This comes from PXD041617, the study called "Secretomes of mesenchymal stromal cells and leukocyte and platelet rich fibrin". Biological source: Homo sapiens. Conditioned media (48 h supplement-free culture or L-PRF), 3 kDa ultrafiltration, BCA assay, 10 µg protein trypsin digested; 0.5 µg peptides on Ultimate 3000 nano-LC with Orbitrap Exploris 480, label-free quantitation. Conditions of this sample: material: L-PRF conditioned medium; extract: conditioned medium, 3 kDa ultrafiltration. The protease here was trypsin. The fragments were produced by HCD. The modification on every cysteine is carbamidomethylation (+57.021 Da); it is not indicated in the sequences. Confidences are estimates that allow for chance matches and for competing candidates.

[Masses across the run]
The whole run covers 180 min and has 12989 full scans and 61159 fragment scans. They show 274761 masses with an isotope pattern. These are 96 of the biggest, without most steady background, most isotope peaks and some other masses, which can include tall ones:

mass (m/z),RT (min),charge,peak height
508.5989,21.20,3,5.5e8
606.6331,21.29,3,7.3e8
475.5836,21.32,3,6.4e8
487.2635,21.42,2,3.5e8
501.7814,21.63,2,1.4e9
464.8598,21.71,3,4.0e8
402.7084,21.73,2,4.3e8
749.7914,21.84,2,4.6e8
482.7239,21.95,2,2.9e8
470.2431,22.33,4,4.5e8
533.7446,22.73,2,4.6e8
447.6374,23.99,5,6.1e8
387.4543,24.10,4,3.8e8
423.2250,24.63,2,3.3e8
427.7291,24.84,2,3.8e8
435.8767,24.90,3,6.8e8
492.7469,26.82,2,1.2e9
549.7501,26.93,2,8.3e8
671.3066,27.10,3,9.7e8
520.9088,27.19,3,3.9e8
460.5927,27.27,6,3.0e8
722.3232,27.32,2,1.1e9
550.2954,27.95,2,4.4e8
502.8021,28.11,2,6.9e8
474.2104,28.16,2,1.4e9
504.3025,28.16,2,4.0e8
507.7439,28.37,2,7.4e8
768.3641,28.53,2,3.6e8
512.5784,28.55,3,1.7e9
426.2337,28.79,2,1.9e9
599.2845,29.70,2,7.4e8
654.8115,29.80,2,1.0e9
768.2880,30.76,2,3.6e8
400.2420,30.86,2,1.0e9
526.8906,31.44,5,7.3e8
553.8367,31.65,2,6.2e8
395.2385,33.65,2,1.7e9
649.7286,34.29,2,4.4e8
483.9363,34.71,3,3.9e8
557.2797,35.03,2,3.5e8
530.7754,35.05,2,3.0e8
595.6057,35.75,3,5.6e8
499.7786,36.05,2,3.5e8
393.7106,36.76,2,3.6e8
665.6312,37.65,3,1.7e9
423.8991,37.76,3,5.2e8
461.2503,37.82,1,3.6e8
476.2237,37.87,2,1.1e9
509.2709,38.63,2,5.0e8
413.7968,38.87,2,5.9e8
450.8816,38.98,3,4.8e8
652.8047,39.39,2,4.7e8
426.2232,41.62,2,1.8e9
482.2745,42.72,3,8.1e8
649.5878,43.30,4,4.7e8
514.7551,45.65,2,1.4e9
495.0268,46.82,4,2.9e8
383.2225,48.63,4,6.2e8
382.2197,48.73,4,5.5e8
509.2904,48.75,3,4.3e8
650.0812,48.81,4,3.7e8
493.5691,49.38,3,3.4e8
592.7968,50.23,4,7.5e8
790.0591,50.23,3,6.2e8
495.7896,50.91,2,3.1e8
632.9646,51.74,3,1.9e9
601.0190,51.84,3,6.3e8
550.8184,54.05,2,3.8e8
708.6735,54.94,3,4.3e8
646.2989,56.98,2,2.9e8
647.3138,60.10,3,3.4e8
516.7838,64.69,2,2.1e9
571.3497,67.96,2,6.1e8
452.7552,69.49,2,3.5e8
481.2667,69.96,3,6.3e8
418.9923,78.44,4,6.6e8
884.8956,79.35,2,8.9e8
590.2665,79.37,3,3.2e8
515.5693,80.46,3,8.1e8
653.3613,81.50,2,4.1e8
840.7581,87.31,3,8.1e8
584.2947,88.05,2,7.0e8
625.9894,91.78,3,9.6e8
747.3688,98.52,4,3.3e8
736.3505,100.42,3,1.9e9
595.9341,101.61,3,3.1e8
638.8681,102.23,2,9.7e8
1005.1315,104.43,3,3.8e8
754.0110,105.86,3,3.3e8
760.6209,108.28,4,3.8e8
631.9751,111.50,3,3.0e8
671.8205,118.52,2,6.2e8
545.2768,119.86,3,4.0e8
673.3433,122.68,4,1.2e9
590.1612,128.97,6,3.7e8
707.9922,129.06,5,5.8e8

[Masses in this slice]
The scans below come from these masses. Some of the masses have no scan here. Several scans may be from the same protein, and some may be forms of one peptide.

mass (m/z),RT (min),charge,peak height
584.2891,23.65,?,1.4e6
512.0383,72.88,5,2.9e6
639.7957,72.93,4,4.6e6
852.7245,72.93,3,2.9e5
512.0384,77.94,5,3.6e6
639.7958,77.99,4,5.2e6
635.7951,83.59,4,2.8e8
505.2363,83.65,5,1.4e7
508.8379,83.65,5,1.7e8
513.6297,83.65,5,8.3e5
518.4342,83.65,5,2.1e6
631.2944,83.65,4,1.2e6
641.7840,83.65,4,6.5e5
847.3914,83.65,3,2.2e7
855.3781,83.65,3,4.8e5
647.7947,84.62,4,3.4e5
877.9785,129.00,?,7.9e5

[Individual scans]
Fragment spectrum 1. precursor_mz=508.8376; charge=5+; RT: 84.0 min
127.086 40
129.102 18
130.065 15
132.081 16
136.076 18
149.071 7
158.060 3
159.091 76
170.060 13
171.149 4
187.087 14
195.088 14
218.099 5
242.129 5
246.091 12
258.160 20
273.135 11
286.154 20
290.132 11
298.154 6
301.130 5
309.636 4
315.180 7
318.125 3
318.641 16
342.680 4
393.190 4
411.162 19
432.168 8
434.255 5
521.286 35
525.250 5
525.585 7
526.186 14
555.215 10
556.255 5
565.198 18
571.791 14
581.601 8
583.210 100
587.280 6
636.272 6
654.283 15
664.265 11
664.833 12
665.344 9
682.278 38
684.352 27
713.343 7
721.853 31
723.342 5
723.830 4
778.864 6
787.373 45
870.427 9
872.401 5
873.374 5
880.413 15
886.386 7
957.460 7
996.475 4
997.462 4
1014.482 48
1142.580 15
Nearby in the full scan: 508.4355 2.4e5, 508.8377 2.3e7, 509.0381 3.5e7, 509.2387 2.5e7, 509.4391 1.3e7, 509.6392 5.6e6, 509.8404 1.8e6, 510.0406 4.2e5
Annotated peaks: {"129.102": "y1-H2O", "136.076": "imm Y", "159.091": "imm W", "195.088": "b2", "246.091": "internal-MN", "258.160": "internal-VW-CO", "273.135": "internal-NW-CO", "286.154": "internal-VW", "290.132": "internal-WM-CO", "301.130": "internal-NW", "315.180": "internal-WK", "318.125": "internal-WM", "342.680": "y5++", "411.162": "b4", "432.168": "internal-WMN", "434.255": "y3", "521.286": "y4", "525.250": "y12+++", "525.585": "y12+++ 13C", "526.186": "b5", "555.215": "a6", "565.198": "b6-H2O", "571.791": "y9++", "583.210": "b6", "587.280": "y13+++", "654.283": "a7", "664.265": "b7-H2O", "664.833": "y10++", "682.278": "b7", "684.352": "y5", "713.343": "y11-NH3++", "721.853": "y11++", "778.864": "y12-NH3++", "787.373": "y12++", "870.427": "y6", "880.413": "y13++", "957.460": "y7", "996.475": "y8-H2O", "997.462": "y8-NH3", "1014.482": "y8", "1142.580": "y9"}
Peptide call: HGTDDGVVWMNWKGSWYSMRK (99%)
Source protein: Fibrinogen beta chain (FGB, P02675)

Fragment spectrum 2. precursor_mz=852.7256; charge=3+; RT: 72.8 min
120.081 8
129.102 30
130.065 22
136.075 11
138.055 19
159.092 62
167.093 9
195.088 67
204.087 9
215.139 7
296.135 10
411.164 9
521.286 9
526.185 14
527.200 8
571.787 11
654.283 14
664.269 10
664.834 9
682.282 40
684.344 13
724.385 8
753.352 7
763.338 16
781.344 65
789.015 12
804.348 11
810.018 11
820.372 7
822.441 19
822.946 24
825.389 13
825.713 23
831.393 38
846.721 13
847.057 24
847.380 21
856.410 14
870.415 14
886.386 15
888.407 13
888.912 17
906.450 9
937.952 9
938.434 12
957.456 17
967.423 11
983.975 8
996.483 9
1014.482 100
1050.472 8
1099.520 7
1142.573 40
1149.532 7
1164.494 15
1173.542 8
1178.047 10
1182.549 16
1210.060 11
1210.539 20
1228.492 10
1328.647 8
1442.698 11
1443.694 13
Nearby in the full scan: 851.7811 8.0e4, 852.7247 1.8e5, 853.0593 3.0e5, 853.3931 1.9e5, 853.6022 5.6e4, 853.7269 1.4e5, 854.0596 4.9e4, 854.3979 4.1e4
Against scan 1, the neutral mass is about 16.00 Da heavier. Recurring here: scan 1's y4, y5, y6, y7, y8, y9, y9++ and y10++. Shifted by that mass, divided by the ion's charge: scan 1's y13++ to 888.407.
Annotated peaks: {"129.102": "y1-H2O", "136.075": "imm Y", "159.092": "imm W", "167.093": "a2", "195.088": "b2", "296.135": "b3", "411.164": "b4", "521.286": "y4", "526.185": "b5", "571.787": "y9++", "654.283": "a7", "664.269": "b7-H2O", "664.834": "y10++", "682.282": "b7", "684.344": "y5", "753.352": "a8", "763.338": "b8-H2O", "781.344": "b8", "846.721": "p-H2O+++", "847.057": "p-NH3+++", "856.410": "y13-CH4SO++", "870.415": "y6", "888.407": "y13++", "888.912": "y13++ 13C", "937.952": "y14++", "957.456": "y7", "967.423": "b9", "996.483": "y8-H2O", "1014.482": "y8", "1142.573": "y9", "1178.047": "y20-CH4SO++", "1210.060": "y20++", "1228.492": "b11", "1328.647": "y10", "1442.698": "y11", "1443.694": "y11 13C"}
Peptide call: HGTDDGVVWM[Oxidation]NWKGSWYSMRK (99%)
Source protein: Fibrinogen beta chain (FGB, P02675)

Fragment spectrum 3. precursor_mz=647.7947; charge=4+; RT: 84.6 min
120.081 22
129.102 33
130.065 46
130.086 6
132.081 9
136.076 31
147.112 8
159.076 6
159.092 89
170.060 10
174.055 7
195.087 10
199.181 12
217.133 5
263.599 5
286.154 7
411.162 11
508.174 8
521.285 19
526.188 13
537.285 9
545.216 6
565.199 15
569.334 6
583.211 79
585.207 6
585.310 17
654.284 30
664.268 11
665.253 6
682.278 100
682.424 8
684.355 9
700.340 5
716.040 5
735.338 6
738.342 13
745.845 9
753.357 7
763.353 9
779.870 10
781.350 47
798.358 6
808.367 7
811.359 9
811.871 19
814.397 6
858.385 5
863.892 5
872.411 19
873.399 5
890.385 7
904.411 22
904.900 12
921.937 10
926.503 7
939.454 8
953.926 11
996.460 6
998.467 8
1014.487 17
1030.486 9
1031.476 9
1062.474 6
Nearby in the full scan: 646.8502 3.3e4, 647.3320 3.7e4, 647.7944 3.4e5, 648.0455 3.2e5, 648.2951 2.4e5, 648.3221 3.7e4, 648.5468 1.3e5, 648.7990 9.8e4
Relative to scan 2, the neutral mass is about 31.99 Da heavier. Recurring here: scan 2's b2, b4, b5, b7, b8, y4, y5 and y8. Shifted by that mass, divided by the ion's charge: scan 2's y13++ to 904.411.
Annotated peaks: {"129.102": "y1-H2O", "130.086": "y1-NH3", "136.076": "imm Y", "147.112": "y1", "159.076": "internal-GT", "159.092": "imm W", "195.087": "b2", "263.599": "b5++", "286.154": "internal-VW", "411.162": "b4", "508.174": "b5-H2O", "521.285": "y4", "526.188": "b5", "565.199": "b6-H2O", "583.211": "b6", "654.284": "a7", "664.268": "b7-H2O", "682.278": "b7", "684.355": "y5", "753.357": "a8", "781.350": "b8", "811.359": "y12++", "872.411": "y13-CH4SO++", "904.411": "y13++", "921.937": "y14-CH4SO++", "939.454": "y7-H2O", "953.926": "y14++", "996.460": "y8-H2O", "1014.487": "y8"}
Peptide call: HGTDDGVVWM[Oxidation]NW[Dioxidation]KGSWYSMRK (55%); alternatively HGTDDGVVWMNWKGSW[Dioxidation]YSM[Oxidation]RK (15%); alternatively HGTDDGVVWMNW[Dioxidation]KGSWYSM[Oxidation]RK (10%); alternatively HGTDDGVVWMNW[Dioxidation]KGSW[Oxidation]YSMRK (10%)
These differ only in where the modification sits.
Source protein: Fibrinogen beta chain (FGB, P02675)

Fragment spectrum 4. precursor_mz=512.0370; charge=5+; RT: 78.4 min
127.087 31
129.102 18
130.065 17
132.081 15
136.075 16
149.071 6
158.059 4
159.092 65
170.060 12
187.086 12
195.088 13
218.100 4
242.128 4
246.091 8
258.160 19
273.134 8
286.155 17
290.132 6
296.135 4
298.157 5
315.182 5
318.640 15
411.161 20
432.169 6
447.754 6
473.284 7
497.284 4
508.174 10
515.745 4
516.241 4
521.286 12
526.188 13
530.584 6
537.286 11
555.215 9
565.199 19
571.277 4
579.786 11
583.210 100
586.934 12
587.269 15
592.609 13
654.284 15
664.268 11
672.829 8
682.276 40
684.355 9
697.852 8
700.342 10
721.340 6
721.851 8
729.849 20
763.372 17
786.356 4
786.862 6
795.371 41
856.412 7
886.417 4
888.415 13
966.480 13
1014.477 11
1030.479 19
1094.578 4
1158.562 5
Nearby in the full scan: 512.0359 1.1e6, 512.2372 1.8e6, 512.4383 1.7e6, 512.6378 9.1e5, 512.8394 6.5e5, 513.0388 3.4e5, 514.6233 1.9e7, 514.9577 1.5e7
The same neutral mass as scan 2, at another charge, but 6 min later. A modification may sit on another residue here, which would move the fragments between the two sites. The peaks in common include scan 2's b2, b3, b4, b5, b7 and y13++.
Annotated peaks: {"129.102": "y1-H2O", "136.075": "imm Y", "159.092": "imm W", "195.088": "b2", "246.091": "internal-MN", "258.160": "internal-VW-CO", "286.155": "internal-VW", "296.135": "b3", "315.182": "internal-WK", "411.161": "b4", "432.169": "internal-WMN", "473.284": "y4-CH4SO", "508.174": "b5-H2O", "515.745": "y8++", "526.188": "b5", "530.584": "y12+++", "537.286": "y4", "555.215": "a6", "565.199": "b6-H2O", "571.277": "y9-NH3++", "579.786": "y9++", "583.210": "b6", "592.609": "y13+++", "654.284": "a7", "664.268": "b7-H2O", "672.829": "y10++", "682.276": "b7", "697.852": "y11-CH4SO++", "700.342": "y5", "721.340": "y11-NH3++", "729.849": "y11++", "763.372": "y12-CH4SO++", "786.356": "y12-H2O++", "786.862": "y12-NH3++", "795.371": "y12++", "856.412": "y13-CH4SO++", "886.417": "y6", "888.415": "y13++", "966.480": "y8-CH4SO", "1030.479": "y8", "1094.578": "y9-CH4SO", "1158.562": "y9"}
Peptide call: HGTDDGVVWMNWKGSWYSM[Oxidation]RK (99%)
Source protein: Fibrinogen beta chain (FGB, P02675)

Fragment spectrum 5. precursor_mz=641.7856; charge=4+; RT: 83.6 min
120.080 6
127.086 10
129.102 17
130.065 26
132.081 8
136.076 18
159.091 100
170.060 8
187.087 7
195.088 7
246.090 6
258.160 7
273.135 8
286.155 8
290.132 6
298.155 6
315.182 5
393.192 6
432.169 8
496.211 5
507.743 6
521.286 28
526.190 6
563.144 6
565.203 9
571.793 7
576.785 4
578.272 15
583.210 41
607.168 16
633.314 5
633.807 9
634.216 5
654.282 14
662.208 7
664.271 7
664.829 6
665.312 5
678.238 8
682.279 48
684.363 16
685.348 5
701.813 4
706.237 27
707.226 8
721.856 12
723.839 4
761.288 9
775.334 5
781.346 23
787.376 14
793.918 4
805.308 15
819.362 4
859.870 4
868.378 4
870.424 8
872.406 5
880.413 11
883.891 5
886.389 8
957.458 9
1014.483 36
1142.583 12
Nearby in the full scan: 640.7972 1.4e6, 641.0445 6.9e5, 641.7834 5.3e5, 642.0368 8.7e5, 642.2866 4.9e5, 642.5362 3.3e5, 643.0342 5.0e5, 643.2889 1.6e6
Against scan 1, this peptide measures about 23.96 Da heavier. Recurring here: that scan's y7, y8, y9, y9++, y10++, y11++, y12++ and y13++. Moved by the same mass: that scan's b6 to 607.168, b7 to 706.237.
Annotated peaks: {"129.102": "y1-H2O", "136.076": "imm Y", "159.091": "imm W", "195.088": "b2", "246.090": "internal-MN", "258.160": "internal-VW-CO", "286.155": "internal-VW", "315.182": "internal-WK", "432.169": "internal-WMN", "507.743": "y8++", "521.286": "y4", "571.793": "y9++", "607.168": "b6", "664.829": "y10++", "678.238": "a7", "684.363": "y5", "706.237": "b7", "721.856": "y11++", "787.376": "y12++", "805.308": "b8", "870.424": "y6", "880.413": "y13++", "957.458": "y7", "1014.483": "y8", "1142.583": "y9"}
Peptide call: HGTDDGVVWMNWKGSWYSMRK + an aluminium ion in place of three protons (+23.958 Da) (site open) (90%)
Source protein: Fibrinogen beta chain (FGB, P02675)

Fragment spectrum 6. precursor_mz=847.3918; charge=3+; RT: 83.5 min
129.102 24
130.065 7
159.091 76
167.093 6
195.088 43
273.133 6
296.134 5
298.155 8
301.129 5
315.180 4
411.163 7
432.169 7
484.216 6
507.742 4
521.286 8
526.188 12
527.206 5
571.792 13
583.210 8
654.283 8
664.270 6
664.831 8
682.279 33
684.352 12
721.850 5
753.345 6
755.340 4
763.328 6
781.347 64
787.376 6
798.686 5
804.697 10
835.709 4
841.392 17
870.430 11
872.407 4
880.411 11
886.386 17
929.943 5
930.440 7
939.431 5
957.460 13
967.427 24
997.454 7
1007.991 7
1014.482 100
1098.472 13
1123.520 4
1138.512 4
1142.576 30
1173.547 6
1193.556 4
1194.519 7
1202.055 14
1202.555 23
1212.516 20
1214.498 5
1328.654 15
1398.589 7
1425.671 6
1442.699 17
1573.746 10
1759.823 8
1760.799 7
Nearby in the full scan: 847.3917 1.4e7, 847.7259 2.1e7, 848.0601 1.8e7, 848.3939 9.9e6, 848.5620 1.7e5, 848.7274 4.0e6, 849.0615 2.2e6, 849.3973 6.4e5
Same neutral mass as scan 1, in a different charge state and at about the same time. The peaks in common include scan 1's y7, y8, y9, y9++, y10++, y11++, y12++ and y13++.
Annotated peaks: {"129.102": "y1-H2O", "159.091": "imm W", "167.093": "a2", "195.088": "b2", "273.133": "internal-NW-CO", "296.134": "b3", "301.129": "internal-NW", "315.180": "internal-WK", "411.163": "b4", "432.169": "internal-WMN", "484.216": "b9++", "507.742": "y8++", "521.286": "y4", "526.188": "b5", "571.792": "y9++", "583.210": "b6", "654.283": "a7", "664.270": "b7-H2O", "664.831": "y10++", "682.279": "b7", "684.352": "y5", "721.850": "y11++", "755.340": "b13-NH3++", "781.347": "b8", "787.376": "y12++", "841.392": "p-H2O+++", "870.430": "y6", "880.411": "y13++", "929.943": "y14++", "930.440": "y14++ 13C", "939.431": "a9", "957.460": "y7", "967.427": "b9", "997.454": "y8-NH3", "1007.991": "y16++", "1014.482": "y8", "1098.472": "b10", "1142.576": "y9", "1173.547": "y19++", "1202.055": "y20++", "1202.555": "y20++ 13C", "1212.516": "b11", "1328.654": "y10", "1398.589": "b12", "1425.671": "y11-NH3", "1442.699": "y11", "1573.746": "y12", "1759.823": "y13"}
Peptide call: HGTDDGVVWMNWKGSWYSMRK (99%)
Source protein: Fibrinogen beta chain (FGB, P02675)

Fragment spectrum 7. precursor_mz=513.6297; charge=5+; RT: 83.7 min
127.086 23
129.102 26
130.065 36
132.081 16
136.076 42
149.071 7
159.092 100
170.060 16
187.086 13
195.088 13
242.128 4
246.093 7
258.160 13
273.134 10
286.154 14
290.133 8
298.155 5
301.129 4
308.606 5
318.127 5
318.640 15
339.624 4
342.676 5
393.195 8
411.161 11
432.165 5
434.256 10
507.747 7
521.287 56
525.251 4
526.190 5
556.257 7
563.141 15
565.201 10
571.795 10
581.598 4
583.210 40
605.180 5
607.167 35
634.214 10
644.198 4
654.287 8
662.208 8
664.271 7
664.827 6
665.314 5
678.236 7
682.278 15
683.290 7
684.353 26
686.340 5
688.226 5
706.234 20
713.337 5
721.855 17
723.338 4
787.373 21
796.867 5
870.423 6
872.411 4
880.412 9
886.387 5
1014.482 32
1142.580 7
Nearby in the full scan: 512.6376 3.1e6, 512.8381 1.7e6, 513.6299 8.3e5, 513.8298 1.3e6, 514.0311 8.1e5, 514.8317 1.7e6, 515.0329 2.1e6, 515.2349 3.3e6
Same neutral mass as scan 5, in a different charge state and at about the same time. Shared peaks include scan 5's y8, y8++, y9, y9++, y10++, y11++, y12++ and y13++.
Annotated peaks: {"129.102": "y1-H2O", "136.076": "imm Y", "159.092": "imm W", "195.088": "b2", "246.093": "internal-MN", "258.160": "internal-VW-CO", "273.134": "internal-NW-CO", "286.154": "internal-VW", "290.133": "internal-WM-CO", "301.129": "internal-NW", "318.127": "internal-WM", "342.676": "y5++", "411.161": "b4", "434.256": "y3", "507.747": "y8++", "521.287": "y4", "525.251": "y12+++", "571.795": "y9++", "607.167": "b6", "664.827": "y10++", "684.353": "y5", "688.226": "b7-H2O", "706.234": "b7", "713.337": "y11-NH3++", "721.855": "y11++", "787.373": "y12++", "870.423": "y6", "880.412": "y13++", "1014.482": "y8", "1142.580": "y9"}
Peptide call: HGTDDGVVWMNWKGSWYSMRK + an aluminium ion in place of three protons (+23.958 Da) (site open) (90%)
Source protein: Fibrinogen beta chain (FGB, P02675)

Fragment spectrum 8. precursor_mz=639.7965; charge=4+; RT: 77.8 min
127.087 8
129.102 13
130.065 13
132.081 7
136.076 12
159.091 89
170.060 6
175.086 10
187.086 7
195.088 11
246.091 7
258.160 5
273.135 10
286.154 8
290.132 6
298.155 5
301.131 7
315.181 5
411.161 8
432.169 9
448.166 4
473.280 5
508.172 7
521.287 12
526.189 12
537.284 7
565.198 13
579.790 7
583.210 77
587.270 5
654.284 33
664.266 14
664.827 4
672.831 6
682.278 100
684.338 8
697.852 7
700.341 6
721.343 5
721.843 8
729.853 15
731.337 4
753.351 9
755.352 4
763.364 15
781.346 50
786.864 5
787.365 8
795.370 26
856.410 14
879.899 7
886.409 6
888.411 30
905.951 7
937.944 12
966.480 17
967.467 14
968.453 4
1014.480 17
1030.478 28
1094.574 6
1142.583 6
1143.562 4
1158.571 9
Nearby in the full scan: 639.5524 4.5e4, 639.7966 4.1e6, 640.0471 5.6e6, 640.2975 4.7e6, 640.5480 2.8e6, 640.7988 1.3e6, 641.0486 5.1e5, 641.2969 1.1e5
The same neutral mass as scan 2, at another charge, but 5 min later. A modification may sit on another residue here, which would move the fragments between the two sites. Recurring here: that scan's b2, b4, b5, b7, b8, y13++ and y14++.
Annotated peaks: {"129.102": "y1-H2O", "136.076": "imm Y", "159.091": "imm W", "195.088": "b2", "246.091": "internal-MN", "258.160": "internal-VW-CO", "273.135": "internal-NW-CO", "286.154": "internal-VW", "301.131": "internal-NW", "315.181": "internal-WK", "411.161": "b4", "432.169": "internal-WMN", "473.280": "y4-CH4SO", "526.189": "b5", "537.284": "y4", "565.198": "b6-H2O", "579.790": "y9++", "583.210": "b6", "654.284": "a7", "664.266": "b7-H2O", "672.831": "y10++", "682.278": "b7", "697.852": "y11-CH4SO++", "700.341": "y5", "721.343": "y11-NH3++", "721.843": "y11-NH3++ 13C", "729.853": "y11++", "753.351": "a8", "781.346": "b8", "786.864": "y12-NH3++", "787.365": "y12-NH3++ 13C", "795.370": "y12++", "856.410": "y13-CH4SO++", "879.899": "y13-NH3++", "888.411": "y13++", "905.951": "y14-CH4SO++", "937.944": "y14++", "966.480": "y8-CH4SO", "1030.478": "y8", "1094.574": "y9-CH4SO", "1158.571": "y9"}
Peptide call: HGTDDGVVWMNWKGSWYSM[Oxidation]RK (99%)
Source protein: Fibrinogen beta chain (FGB, P02675)

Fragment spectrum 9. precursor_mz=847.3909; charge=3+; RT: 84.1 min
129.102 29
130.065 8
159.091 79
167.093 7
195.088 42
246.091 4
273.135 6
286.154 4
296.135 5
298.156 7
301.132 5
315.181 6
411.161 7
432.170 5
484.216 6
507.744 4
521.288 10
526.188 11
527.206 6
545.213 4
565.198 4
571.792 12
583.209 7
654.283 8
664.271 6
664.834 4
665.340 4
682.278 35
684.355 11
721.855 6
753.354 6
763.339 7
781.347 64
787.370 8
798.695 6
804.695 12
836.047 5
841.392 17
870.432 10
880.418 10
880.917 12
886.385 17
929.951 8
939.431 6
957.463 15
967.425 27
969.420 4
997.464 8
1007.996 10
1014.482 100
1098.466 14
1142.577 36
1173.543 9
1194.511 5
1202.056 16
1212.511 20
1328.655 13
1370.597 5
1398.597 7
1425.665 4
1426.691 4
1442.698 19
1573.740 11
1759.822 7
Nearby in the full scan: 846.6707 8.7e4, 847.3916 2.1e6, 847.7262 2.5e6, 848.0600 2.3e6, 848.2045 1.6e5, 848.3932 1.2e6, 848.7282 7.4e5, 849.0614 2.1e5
The same neutral mass as scan 1, at another charge and at about the same time. Shared peaks include scan 1's y7, y8, y9, y9++, y10++, y11++, y12++ and y13++.
Annotated peaks: {"129.102": "y1-H2O", "159.091": "imm W", "167.093": "a2", "195.088": "b2", "246.091": "internal-MN", "273.135": "internal-NW-CO", "286.154": "internal-VW", "296.135": "b3", "301.132": "internal-NW", "315.181": "internal-WK", "411.161": "b4", "432.170": "internal-WMN", "484.216": "b9++", "507.744": "y8++", "521.288": "y4", "526.188": "b5", "565.198": "b6-H2O", "571.792": "y9++", "583.209": "b6", "654.283": "a7", "664.271": "b7-H2O", "664.834": "y10++", "665.340": "y10++ 13C", "682.278": "b7", "684.355": "y5", "721.855": "y11++", "753.354": "a8", "763.339": "b8-H2O", "781.347": "b8", "787.370": "y12++", "841.392": "p-H2O+++", "870.432": "y6", "880.418": "y13++", "880.917": "y13++ 13C", "929.951": "y14++", "939.431": "a9", "957.463": "y7", "967.425": "b9", "997.464": "y8-NH3", "1007.996": "y16++", "1014.482": "y8", "1098.466": "b10", "1142.577": "y9", "1173.543": "y19++", "1194.511": "b11-H2O", "1202.056": "y20++", "1212.511": "b11", "1328.655": "y10", "1370.597": "a12", "1398.597": "b12", "1425.665": "y11-NH3", "1442.698": "y11", "1573.740": "y12", "1759.822": "y13"}
Peptide call: HGTDDGVVWMNWKGSWYSMRK (99%)
Source protein: Fibrinogen beta chain (FGB, P02675)

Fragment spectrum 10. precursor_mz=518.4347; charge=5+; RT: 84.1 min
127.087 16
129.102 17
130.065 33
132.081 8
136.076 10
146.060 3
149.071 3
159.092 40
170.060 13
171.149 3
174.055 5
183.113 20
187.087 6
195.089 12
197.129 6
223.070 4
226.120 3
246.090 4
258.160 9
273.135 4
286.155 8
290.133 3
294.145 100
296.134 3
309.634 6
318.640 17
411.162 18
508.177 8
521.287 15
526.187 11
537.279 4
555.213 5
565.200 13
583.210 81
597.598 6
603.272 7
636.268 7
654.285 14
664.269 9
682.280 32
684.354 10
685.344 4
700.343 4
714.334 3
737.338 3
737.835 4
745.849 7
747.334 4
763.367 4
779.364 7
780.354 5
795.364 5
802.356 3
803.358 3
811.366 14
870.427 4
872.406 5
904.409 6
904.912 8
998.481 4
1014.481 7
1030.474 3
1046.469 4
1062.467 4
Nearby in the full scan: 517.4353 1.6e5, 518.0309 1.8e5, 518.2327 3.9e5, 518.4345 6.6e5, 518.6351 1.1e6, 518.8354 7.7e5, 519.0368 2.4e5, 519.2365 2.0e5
Against scan 8, this peptide measures about 31.98 Da heavier. The peaks in common include scan 8's b2, b4, b5, b6 and b7. Shifted by that mass, divided by the ion's charge: that scan's y12++ to 811.366, y13++ to 904.409.
Annotated peaks: {"129.102": "y1-H2O", "136.076": "imm Y", "159.092": "imm W", "195.089": "b2", "258.160": "internal-VW-CO", "286.155": "internal-VW", "296.134": "b3", "411.162": "b4", "508.177": "b5-H2O", "521.287": "y4", "526.187": "b5", "555.213": "a6", "565.200": "b6-H2O", "583.210": "b6", "603.272": "y13+++", "654.285": "a7", "664.269": "b7-H2O", "682.280": "b7", "684.354": "y5", "779.364": "y12-CH4SO++", "802.356": "y12-H2O++", "811.366": "y12++", "870.427": "y6", "872.406": "y13-CH4SO++", "904.409": "y13++", "904.912": "y13++ 13C", "1014.481": "y8"}
Peptide call: HGTDDGVVWM[Oxidation]NW[Dioxidation]KGSWYSMRK (70%); alternatively HGTDDGVVW[Dioxidation]M[Oxidation]NWKGSWYSMRK (5%)
These differ only in where the modification sits.
Source protein: Fibrinogen beta chain (FGB, P02675), if the peptide is right

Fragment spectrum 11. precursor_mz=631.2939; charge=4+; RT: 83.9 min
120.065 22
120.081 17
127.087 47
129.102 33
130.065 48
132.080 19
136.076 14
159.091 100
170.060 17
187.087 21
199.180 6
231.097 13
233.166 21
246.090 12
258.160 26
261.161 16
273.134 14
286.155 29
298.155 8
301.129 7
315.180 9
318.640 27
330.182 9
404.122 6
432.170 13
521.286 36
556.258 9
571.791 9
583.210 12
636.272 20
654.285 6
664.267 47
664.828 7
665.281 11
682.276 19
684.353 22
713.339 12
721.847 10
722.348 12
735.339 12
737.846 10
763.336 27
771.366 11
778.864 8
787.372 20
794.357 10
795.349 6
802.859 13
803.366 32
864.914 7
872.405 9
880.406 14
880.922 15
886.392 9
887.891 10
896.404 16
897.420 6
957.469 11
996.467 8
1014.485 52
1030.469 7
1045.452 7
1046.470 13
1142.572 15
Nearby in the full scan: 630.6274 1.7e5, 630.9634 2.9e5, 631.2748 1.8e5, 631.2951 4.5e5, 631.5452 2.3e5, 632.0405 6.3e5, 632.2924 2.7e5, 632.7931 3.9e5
Annotated peaks: {"129.102": "y1-H2O", "136.076": "imm Y", "159.091": "imm W", "432.170": "internal-WMN", "521.286": "y4", "571.791": "y9++", "636.272": "a7", "664.267": "b7", "664.828": "y10++", "682.276": "b12-NH3++", "684.353": "y5", "713.339": "y11-NH3++", "721.847": "y11++", "722.348": "y11++ 13C", "735.339": "a8", "763.336": "b8", "778.864": "y12-NH3++", "787.372": "y12++", "880.406": "y13++", "957.469": "y7", "996.467": "y8-H2O", "1014.485": "y8", "1142.572": "y9"}
Peptide call: HGT[Dehydrated]DDGVVWMNWKGSWYSMRK (20%); alternatively HGTD[Dehydrated]DGVVWMNWKGSWYSMRK (15%); alternatively HGTDD[Dehydrated]GVVWMNWKGSWYSMRK (15%)
These differ only in where the modification sits.
Source protein: Fibrinogen beta chain (FGB, P02675), if the peptide is right

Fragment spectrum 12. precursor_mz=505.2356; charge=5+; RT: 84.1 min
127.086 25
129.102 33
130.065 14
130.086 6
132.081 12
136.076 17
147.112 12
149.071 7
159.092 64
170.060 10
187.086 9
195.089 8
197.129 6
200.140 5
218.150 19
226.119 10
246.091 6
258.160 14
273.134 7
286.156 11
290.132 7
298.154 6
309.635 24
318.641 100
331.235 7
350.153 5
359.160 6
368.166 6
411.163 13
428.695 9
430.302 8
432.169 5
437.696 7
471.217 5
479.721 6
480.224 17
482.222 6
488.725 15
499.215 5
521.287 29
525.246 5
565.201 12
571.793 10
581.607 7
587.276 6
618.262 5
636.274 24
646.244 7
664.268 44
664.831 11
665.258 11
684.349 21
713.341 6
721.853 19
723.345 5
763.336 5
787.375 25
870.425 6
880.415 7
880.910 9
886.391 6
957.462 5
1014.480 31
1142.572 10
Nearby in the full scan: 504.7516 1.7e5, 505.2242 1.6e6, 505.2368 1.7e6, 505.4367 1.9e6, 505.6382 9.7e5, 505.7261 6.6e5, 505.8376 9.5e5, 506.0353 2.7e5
Compared with scan 9, the neutral mass is about 18.01 Da lighter. Recurring here: that scan's y7, y8, y9, y9++, y10++, y11++, y12++ and y13++. Shifted by that mass: scan 9's b6 to 565.201, b7 to 664.268, b8 to 763.336.
Annotated peaks: {"129.102": "y1-H2O", "130.086": "y1-NH3", "136.076": "imm Y", "147.112": "y1", "159.092": "imm W", "195.089": "b2", "246.091": "internal-MN", "258.160": "internal-VW-CO", "286.156": "internal-VW", "350.153": "internal-WY", "411.163": "b4", "432.169": "internal-WMN", "521.287": "y4", "525.246": "y12+++", "565.201": "b6", "571.793": "y9++", "587.276": "y13+++", "636.274": "a7", "664.268": "b7", "664.831": "y10++", "684.349": "y5", "713.341": "y11-NH3++", "721.853": "y11++", "763.336": "b8", "787.375": "y12++", "870.425": "y6", "880.415": "y13++", "880.910": "y13++ 13C", "957.462": "y7", "1014.480": "y8", "1142.572": "y9"}
Peptide call: HGTDD[Dehydrated]GVVWMNWKGSWYSMRK (65%); alternatively HGT[Dehydrated]DDGVVWMNWKGSWYSMRK (10%); alternatively HGTD[Dehydrated]DGVVWMNWKGSWYSMRK (10%)
These differ only in where the modification sits.
Source protein: Fibrinogen beta chain (FGB, P02675)

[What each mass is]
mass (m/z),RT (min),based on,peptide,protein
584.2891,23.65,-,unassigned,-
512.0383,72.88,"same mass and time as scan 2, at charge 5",HGTDDGVVWM[Oxidation]NWKGSWYSMRK,FGB
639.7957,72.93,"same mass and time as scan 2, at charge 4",HGTDDGVVWM[Oxidation]NWKGSWYSMRK,FGB
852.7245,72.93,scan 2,HGTDDGVVWM[Oxidation]NWKGSWYSMRK,FGB
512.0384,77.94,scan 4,HGTDDGVVWMNWKGSWYSM[Oxidation]RK,FGB
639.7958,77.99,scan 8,HGTDDGVVWMNWKGSWYSM[Oxidation]RK,FGB
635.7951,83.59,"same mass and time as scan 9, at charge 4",HGTDDGVVWMNWKGSWYSMRK,FGB
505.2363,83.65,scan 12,HGTDD[Dehydrated]GVVWMNWKGSWYSMRK (site uncertain),FGB
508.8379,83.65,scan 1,HGTDDGVVWMNWKGSWYSMRK,FGB
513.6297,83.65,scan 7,HGTDDGVVWMNWKGSWYSMRK with an aluminium ion in place of three protons (+23.958 Da); the site is not settled,FGB
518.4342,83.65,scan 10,HGTDDGVVWM[Oxidation]NW[Dioxidation]KGSWYSMRK (uncertain),"FGB, if the peptide is right"
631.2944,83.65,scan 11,HGT[Dehydrated]DDGVVWMNWKGSWYSMRK (only a guess),"FGB, if the peptide is right"
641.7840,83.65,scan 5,HGTDDGVVWMNWKGSWYSMRK + an aluminium ion in place of three protons (+23.958 Da) (site open),FGB
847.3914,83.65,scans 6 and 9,HGTDDGVVWMNWKGSWYSMRK,FGB
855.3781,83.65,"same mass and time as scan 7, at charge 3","HGTDDGVVWMNWKGSWYSMRK, carrying an aluminium ion in place of three protons (+23.958 Da) at an undetermined site",FGB
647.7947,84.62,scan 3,HGTDDGVVWM[Oxidation]NW[Dioxidation]KGSWYSMRK (site uncertain),FGB
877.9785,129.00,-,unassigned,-